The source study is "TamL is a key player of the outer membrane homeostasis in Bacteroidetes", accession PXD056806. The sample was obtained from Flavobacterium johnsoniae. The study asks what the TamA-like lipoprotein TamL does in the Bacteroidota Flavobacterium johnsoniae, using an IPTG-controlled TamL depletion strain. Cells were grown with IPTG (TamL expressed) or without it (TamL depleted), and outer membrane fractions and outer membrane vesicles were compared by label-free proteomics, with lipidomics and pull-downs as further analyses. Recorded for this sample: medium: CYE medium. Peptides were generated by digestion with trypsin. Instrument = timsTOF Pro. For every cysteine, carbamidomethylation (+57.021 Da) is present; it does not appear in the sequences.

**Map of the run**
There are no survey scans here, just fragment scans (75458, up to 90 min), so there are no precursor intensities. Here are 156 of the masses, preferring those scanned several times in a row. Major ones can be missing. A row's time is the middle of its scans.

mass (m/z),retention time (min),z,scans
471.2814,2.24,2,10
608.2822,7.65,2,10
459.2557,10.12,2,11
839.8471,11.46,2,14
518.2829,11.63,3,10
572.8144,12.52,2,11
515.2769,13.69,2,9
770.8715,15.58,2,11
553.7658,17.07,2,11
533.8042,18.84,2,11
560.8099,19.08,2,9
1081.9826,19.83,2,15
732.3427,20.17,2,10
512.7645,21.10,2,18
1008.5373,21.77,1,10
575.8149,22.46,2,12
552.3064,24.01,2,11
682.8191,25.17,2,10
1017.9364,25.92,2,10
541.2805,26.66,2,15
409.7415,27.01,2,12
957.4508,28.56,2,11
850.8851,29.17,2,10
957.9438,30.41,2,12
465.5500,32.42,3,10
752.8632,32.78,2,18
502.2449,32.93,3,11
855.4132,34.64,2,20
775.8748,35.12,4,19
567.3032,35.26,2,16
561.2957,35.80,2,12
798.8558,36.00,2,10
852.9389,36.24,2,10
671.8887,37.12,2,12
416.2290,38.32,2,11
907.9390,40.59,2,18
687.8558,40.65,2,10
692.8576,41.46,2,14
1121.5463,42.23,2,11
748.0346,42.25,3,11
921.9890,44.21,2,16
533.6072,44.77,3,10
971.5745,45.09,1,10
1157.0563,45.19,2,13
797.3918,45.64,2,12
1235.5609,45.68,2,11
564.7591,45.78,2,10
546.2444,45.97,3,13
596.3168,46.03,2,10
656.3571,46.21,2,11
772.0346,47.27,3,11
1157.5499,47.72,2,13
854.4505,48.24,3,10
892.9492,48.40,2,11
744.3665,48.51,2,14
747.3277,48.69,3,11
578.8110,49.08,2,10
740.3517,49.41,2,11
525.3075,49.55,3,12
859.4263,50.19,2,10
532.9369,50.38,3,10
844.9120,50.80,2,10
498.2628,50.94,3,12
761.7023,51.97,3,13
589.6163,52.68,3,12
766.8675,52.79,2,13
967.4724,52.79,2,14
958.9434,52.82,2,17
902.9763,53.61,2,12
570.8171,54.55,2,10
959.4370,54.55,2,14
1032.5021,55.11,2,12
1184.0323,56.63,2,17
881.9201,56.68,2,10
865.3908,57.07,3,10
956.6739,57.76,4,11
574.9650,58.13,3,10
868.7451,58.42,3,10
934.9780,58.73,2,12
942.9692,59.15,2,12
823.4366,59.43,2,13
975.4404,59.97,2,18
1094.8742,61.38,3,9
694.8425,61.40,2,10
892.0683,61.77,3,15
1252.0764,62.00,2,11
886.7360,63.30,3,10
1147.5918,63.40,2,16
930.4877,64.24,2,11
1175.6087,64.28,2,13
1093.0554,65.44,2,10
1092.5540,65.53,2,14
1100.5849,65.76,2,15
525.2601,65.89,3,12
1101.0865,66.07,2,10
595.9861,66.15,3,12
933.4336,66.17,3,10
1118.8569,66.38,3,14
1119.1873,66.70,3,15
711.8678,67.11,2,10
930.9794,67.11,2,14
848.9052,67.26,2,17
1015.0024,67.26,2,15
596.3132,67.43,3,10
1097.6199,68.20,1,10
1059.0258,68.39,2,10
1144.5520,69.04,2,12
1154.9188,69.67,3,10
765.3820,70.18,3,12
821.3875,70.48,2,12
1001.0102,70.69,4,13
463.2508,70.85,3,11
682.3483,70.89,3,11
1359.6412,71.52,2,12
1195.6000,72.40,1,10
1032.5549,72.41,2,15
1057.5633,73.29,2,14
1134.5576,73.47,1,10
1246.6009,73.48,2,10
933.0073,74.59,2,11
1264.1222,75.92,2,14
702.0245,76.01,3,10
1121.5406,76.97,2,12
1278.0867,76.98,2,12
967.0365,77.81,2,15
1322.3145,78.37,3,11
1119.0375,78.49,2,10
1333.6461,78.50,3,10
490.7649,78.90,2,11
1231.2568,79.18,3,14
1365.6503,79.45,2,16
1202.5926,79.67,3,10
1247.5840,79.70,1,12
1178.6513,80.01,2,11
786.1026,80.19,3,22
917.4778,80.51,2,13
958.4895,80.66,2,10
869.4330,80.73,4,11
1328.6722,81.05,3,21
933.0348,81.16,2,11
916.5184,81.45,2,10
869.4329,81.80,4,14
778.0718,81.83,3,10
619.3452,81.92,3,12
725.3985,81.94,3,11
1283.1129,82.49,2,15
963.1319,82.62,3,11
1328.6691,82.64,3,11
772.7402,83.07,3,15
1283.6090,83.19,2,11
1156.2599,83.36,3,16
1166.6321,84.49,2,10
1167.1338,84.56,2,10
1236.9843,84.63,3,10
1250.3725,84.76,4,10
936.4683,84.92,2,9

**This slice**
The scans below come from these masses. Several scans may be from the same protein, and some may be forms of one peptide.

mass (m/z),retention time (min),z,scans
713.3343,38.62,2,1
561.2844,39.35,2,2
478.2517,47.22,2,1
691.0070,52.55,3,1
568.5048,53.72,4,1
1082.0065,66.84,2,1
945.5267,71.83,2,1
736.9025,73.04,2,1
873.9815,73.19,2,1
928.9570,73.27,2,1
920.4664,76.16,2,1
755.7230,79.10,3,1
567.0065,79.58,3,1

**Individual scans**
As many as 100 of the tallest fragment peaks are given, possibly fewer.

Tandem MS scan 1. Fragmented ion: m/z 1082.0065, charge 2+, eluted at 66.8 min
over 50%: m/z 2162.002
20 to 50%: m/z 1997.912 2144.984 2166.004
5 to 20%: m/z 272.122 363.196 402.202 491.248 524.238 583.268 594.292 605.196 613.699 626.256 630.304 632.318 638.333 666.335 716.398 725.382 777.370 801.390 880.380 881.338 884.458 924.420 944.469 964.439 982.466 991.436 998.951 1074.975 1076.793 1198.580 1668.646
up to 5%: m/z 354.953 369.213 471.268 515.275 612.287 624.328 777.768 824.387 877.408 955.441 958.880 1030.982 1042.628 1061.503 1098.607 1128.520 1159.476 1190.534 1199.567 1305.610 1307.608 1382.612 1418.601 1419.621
Matches: {"ITTAQDIDNPEYYFQTSR selected as M+1": "90%"}
From: Organic solvent tolerance protein OstA-like protein (Fjoh_4586, A5FB33)
Annotation: y3 (363.196), b4-H2O (369.213), y4 (491.248), b5 (515.275), b6-H2O (612.287), b6 (630.304), y5 (638.333), b7-H2O (725.382), y6 (801.390), b9-NH3 (955.441), y7 (964.439), y9 (1190.534), b11 (1198.580), y11 (1419.621)

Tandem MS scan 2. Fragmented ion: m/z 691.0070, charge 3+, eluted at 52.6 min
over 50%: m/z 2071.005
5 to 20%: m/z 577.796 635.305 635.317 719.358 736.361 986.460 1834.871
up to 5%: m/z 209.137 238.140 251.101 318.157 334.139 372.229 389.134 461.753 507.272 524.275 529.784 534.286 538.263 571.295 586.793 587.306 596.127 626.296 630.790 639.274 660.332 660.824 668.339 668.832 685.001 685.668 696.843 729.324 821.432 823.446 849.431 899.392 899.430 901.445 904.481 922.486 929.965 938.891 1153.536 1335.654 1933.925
Matches: {"HVMRPSITYSYTPSFER": "99%"}
From: Organic solvent tolerance protein OstA-like protein (Fjoh_4586, A5FB33)
Annotation: a2 (209.137), y5^2 (318.157), b8^2 (461.753), b4 (524.275), b9-H2O^2 (534.286), y4 (538.263), b10-H2O^2 (577.796), b10^2 (586.793), y5 (635.317), b11^2 (668.339), precursor-H2O^3 (685.001), y6 (736.361), b7 (821.432), y7 (899.430), b8-H2O (904.481), b8 (922.486), y8 (986.460), b11 (1335.654), y15 (1834.871), y16 (1933.925), precursor (2071.005)

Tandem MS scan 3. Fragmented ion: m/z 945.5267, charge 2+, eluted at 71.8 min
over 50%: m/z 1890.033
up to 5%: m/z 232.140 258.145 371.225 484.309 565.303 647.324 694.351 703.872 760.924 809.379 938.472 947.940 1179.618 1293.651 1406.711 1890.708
Matches: {"SGIIILNLEKDEVYAGR": "99%"}
From: Organic solvent tolerance protein OstA-like protein (Fjoh_4586, A5FB33)
Annotation: y2 (232.140), b3 (258.145), b4 (371.225), b5 (484.309), y5 (565.303), y11^2 (647.324), y6 (694.351), y12^2 (703.872), y7 (809.379), y10 (1179.618), y11 (1293.651), y12 (1406.711), precursor (1890.033)

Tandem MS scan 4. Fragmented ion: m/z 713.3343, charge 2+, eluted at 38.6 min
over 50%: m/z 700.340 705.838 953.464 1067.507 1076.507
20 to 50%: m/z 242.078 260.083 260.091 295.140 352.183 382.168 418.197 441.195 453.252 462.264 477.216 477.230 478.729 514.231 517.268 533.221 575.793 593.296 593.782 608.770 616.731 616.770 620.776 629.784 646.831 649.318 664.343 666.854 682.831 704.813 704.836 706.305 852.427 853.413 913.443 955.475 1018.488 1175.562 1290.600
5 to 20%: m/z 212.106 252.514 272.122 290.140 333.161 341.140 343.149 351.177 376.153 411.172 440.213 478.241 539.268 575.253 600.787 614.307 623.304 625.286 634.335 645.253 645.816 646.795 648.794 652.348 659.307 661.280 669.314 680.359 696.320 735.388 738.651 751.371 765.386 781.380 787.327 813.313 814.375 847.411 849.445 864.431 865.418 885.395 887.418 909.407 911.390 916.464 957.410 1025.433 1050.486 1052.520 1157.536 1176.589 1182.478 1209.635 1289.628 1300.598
Matches: {"N(+0.98)GSVNTSTFVQDR": "95%"}
From: CarboxypepD_reg-like domain-containing protein (Fjoh_4789, A5FAH9)
Annotation: b3-H2O (242.078), b3 (260.091), b4-H2O (341.140), y3 (418.197), y8^2 (477.230), y4 (517.268), b7 (661.280), y5 (664.343), precursor-NH3^2 (704.813), y6 (765.386), y7 (852.427), b9 (909.407), y8 (953.464), y9-NH3 (1050.486), y9 (1067.507)

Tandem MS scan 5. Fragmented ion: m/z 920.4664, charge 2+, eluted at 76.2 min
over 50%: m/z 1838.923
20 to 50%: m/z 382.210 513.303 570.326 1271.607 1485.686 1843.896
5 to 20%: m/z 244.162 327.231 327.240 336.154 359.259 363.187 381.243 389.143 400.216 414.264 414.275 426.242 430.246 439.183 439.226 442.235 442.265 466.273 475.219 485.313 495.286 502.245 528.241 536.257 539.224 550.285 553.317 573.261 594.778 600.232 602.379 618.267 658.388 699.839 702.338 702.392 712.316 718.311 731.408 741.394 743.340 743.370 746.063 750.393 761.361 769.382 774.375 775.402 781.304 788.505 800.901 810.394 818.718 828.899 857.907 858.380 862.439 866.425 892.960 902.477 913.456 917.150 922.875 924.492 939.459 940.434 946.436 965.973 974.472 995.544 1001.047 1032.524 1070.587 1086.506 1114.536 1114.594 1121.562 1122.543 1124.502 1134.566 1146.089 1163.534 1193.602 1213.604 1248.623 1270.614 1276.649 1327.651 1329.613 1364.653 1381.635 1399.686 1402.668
Matches: {"GLAISAGPSFNLYWSEK": "99%"}
From: CarboxypepD_reg-like domain-containing protein (Fjoh_4789, A5FAH9)
Annotation: y3 (363.187), b5 (442.265), b6-H2O (495.286), b6 (513.303), b7 (570.326), y12^2 (699.839), y5 (712.316), y13^2 (743.340), y7 (939.459), y8 (1086.506), y10 (1270.614), y11 (1327.651), y12-NH3 (1381.635), y13 (1485.686)

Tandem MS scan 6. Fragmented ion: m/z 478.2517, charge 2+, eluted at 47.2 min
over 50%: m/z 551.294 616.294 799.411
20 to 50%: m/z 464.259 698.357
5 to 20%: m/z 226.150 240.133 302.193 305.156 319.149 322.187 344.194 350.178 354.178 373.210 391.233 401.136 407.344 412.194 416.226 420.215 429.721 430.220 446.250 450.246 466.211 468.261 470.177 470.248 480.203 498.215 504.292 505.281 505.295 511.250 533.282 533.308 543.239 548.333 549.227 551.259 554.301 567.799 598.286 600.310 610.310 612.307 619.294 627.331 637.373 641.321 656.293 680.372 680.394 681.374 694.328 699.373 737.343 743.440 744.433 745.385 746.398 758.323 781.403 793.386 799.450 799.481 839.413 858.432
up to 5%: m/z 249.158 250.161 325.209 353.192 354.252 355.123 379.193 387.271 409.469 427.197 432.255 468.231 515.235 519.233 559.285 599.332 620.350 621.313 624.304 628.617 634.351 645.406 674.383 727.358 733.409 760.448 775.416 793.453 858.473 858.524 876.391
Matches: {"GVTFTQFR": "99%"}
From: Organic solvent tolerance protein OstA-like protein (Fjoh_4586, A5FB33)
Annotation: b3-H2O (240.133), y2 (322.187), y3 (450.246), y4-H2O (533.282), y4 (551.294), y5 (698.357), y6 (799.411)
Likely co-fragmented peptide: YLFTGTVR [z=2] - y4 (432.255), y5 (533.308), y6 (680.372), y7 (793.453)

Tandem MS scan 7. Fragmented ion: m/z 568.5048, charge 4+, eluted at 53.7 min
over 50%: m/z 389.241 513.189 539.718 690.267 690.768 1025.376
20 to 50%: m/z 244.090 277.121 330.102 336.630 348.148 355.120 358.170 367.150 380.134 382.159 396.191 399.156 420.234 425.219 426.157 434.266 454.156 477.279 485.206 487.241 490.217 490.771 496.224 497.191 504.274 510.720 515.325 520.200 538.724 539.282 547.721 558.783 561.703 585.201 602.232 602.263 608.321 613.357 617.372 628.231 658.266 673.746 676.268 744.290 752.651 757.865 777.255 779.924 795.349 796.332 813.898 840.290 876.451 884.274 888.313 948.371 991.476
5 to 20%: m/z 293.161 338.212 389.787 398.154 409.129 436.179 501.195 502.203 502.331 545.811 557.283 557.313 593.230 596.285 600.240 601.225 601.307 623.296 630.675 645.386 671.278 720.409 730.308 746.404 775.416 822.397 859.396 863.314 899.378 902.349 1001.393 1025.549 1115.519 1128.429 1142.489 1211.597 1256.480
Matches: {"CGHAAMMEHPQEFNEILEK": "99%"}
From: Pimeloyl-ACP methyl ester carboxylesterase (SAMN05444388_10199, A0A1M5FTS3)
Annotation: b3 (355.120), b7^2 (380.134), y3 (389.241), b4 (426.157), b5 (497.191), y4 (502.331), b9^2 (513.189), EFNE internal (520.200), a6 (600.240), y5-H2O (613.357), b6 (628.231), b12^2 (690.267), b12^2 isotope (690.768), y13^2 (822.397), b8 (888.313), b9 (1025.376)

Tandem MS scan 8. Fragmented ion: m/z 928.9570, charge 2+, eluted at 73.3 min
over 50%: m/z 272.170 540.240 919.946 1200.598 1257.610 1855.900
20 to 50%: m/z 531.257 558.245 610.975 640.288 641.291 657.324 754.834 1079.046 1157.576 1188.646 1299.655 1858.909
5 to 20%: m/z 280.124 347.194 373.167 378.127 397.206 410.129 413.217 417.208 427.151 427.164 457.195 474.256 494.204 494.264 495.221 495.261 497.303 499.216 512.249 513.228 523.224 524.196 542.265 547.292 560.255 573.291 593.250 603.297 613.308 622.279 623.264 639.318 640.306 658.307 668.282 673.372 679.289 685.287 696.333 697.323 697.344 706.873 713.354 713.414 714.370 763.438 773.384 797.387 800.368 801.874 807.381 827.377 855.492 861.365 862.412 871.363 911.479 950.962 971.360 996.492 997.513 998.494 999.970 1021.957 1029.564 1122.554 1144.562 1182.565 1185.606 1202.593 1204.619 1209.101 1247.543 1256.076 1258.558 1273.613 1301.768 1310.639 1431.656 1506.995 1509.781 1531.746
Matches: {"ENSNIVGFSLSNTFEAK": "90%"}
From: Organic solvent tolerance protein OstA-like protein (Fjoh_4586, A5FB33)
Annotation: y3 (347.194), b4-H2O (427.151), y4 (494.264), b5-H2O (540.240), b5 (558.245), b6-H2O (639.318), b6-NH3 (640.288), b6 (657.324), b7-H2O (696.333), b7-NH3 (697.323), y13^2 (706.873), precursor-H2O^2 (919.946), y9 (996.492), y11-H2O (1182.565), y11 (1200.598), y12 (1299.655), y14-NH3 (1509.781)

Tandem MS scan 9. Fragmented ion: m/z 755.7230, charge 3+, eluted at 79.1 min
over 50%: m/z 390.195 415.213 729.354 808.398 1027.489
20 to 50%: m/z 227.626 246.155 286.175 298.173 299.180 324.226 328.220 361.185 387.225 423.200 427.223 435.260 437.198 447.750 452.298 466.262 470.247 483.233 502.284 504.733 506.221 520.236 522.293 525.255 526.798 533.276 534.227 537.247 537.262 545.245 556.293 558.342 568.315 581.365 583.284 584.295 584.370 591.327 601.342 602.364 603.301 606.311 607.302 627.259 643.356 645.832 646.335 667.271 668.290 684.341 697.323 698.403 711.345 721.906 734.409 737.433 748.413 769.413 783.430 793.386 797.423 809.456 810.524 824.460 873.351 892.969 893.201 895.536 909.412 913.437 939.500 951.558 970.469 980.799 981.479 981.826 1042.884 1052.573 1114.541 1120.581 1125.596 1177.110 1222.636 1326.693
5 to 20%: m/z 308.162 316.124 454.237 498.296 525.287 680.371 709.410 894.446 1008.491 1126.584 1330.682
Matches: {"ETLAWQPIIVSGGTQFFENK": "99%"}
From: Organic solvent tolerance protein OstA-like protein (Fjoh_4586, A5FB33)
Annotation: TLA internal (286.175), PII internal (324.226), a4 (387.225), y3 (390.195), b4 (415.213), QFF internal (423.200), AWQP internal (483.233), y4-NH3 (520.236), y4 (537.262), b5-H2O (583.284), y11^2 (607.302), y5 (684.341), b6-H2O (711.345), b6 (729.354), b7-H2O (808.398), y7 (913.437), b8 (939.500), y8 (970.469), y9 (1027.489), b9 (1052.573), y12 (1326.693)

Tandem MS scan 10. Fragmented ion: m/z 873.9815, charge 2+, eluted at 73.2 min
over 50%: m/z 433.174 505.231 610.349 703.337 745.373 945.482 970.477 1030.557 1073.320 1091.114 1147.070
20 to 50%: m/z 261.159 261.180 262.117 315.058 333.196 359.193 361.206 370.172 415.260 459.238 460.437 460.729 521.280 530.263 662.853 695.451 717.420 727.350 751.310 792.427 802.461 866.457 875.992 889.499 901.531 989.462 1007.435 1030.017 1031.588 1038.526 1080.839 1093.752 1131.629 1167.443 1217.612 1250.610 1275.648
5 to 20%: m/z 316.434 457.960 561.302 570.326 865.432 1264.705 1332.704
Matches: {"ISITSNEISDINLSIK": "90%"}
From: CarboxypepD_reg-like domain-containing protein (Fjoh_4789, A5FAH9)
Annotation: b4 (415.260), b7 (745.373), y7 (802.461), y8 (889.499), b9 (945.482), y10 (1131.629), y12 (1332.704)

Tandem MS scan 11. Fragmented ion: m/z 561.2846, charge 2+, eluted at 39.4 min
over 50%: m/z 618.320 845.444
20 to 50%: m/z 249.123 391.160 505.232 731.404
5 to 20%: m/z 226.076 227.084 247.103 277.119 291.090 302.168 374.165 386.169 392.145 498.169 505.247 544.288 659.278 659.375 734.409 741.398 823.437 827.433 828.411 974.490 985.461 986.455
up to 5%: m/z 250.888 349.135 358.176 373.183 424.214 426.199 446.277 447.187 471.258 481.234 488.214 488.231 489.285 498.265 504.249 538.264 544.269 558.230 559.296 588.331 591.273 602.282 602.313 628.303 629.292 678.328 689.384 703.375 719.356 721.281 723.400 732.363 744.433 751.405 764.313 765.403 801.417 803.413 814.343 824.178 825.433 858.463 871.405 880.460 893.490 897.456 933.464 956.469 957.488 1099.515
Matches: {"FENLINSER": "99%"}
From: Organic solvent tolerance protein OstA-like protein (Fjoh_4586, A5FB33)
Annotation: a2 (249.123), b2 (277.119), y3-H2O (373.183), y3-NH3 (374.165), b3 (391.160), y4-NH3 (488.214), b4 (504.249), y4 (505.232), y5 (618.320), y6 (731.404), y7-H2O (827.433), y7-NH3 (828.411), y7 (845.444), y8-H2O (956.469), y8 (974.490)

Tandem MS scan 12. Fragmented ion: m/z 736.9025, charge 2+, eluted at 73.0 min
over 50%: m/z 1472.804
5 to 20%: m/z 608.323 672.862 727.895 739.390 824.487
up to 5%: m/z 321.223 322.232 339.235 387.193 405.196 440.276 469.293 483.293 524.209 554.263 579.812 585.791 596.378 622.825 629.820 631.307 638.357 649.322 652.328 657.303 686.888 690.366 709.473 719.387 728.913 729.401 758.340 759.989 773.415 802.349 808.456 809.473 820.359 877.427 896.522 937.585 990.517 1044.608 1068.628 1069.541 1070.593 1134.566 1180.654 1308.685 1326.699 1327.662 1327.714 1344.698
Matches: {"KPLGSILDLMEEK": "99%"}
From: CarboxypepD_reg-like domain-containing protein (Fjoh_4789, A5FAH9)
Annotation: b3-H2O (321.223), b3 (339.235), y3-H2O (387.193), y3 (405.196), b9^2 (469.293), b5 (483.293), b6 (596.378), y5-H2O (631.307), y5 (649.322), y12^2 (672.862), b7 (709.473), precursor-H2O^2 (727.895), b8 (824.487), y7 (877.427), b9 (937.585), y8 (990.517), b10 (1068.628), y10 (1134.566), b12-H2O (1308.685), b12 (1326.699), y12-NH3 (1327.662), y12 (1344.698), precursor (1472.804)

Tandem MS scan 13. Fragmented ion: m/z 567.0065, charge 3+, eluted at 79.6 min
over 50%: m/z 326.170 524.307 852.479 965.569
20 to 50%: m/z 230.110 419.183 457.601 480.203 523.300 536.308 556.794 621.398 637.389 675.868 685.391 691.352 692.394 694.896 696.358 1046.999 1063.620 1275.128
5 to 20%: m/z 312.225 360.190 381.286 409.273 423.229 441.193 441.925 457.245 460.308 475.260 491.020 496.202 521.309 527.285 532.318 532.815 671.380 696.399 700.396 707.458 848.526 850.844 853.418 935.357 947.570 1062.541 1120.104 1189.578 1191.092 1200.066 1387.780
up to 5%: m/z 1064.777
Matches: {"VVIPDLPIYTQSILK": "99%"}
From: Pimeloyl-ACP methyl ester carboxylesterase (SAMN05444388_10199, A0A1M5FTS3)
Annotation: b3 (312.225), IPD internal (326.170), a4 (381.286), b4 (409.273), y4 (460.308), YTQS internal (480.203), y9-NH3^2 (523.300), b5 (524.307), PDLPI internal (536.308), b6 (637.389), y12-H2O^2 (685.391), y7 (852.479), y8-H2O (947.570), y8 (965.569), y12 (1387.780)

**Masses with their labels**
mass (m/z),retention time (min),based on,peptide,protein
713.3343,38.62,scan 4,N(+0.98)GSVNTSTFVQDR,CarboxypepD_reg-like domain-containing protein (A5FAH9)
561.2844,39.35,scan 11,FENLINSER,Organic solvent tolerance protein OstA-like protein (A5FB33)
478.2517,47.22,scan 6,GVTFTQFR,Organic solvent tolerance protein OstA-like protein (A5FB33)
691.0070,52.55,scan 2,HVMRPSITYSYTPSFER,Organic solvent tolerance protein OstA-like protein (A5FB33)
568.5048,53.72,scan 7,CGHAAMMEHPQEFNEILEK,Pimeloyl-ACP methyl ester carboxylesterase (A0A1M5FTS3)
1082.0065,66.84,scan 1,ITTAQDIDNPEYYFQTSR selected as M+1,Organic solvent tolerance protein OstA-like protein (A5FB33)
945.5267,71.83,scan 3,SGIIILNLEKDEVYAGR,Organic solvent tolerance protein OstA-like protein (A5FB33)
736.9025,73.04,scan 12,KPLGSILDLMEEK,CarboxypepD_reg-like domain-containing protein (A5FAH9)
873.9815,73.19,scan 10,ISITSNEISDINLSIK,CarboxypepD_reg-like domain-containing protein (A5FAH9)
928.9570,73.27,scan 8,ENSNIVGFSLSNTFEAK,Organic solvent tolerance protein OstA-like protein (A5FB33)
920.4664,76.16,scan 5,GLAISAGPSFNLYWSEK,CarboxypepD_reg-like domain-containing protein (A5FAH9)
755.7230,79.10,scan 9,ETLAWQPIIVSGGTQFFENK,Organic solvent tolerance protein OstA-like protein (A5FB33)
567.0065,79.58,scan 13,VVIPDLPIYTQSILK,Pimeloyl-ACP methyl ester carboxylesterase (A0A1M5FTS3)

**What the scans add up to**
- Scans 1, 2, 3, 6, 8, 9 and 11: 7 peptides of Organic solvent tolerance protein OstA-like protein (Fjoh_4586, A5FB33). These scans cover residues 140-156, 225-242, 349-357, 596-612, 644-660, 694-713 and 868-875 of its 922 residues.
- Scans 4, 5, 10 and 12: 4 peptides of CarboxypepD_reg-like domain-containing protein (Fjoh_4789, A5FAH9). These scans cover residues 41-53, 437-452, 528-544 and 548-560 of its 587 residues.
- Scans 7 and 13: 2 peptides of Pimeloyl-ACP methyl ester carboxylesterase (SAMN05444388_10199, A0A1M5FTS3). These scans cover residues 49-63 and 229-247 of its 254 residues.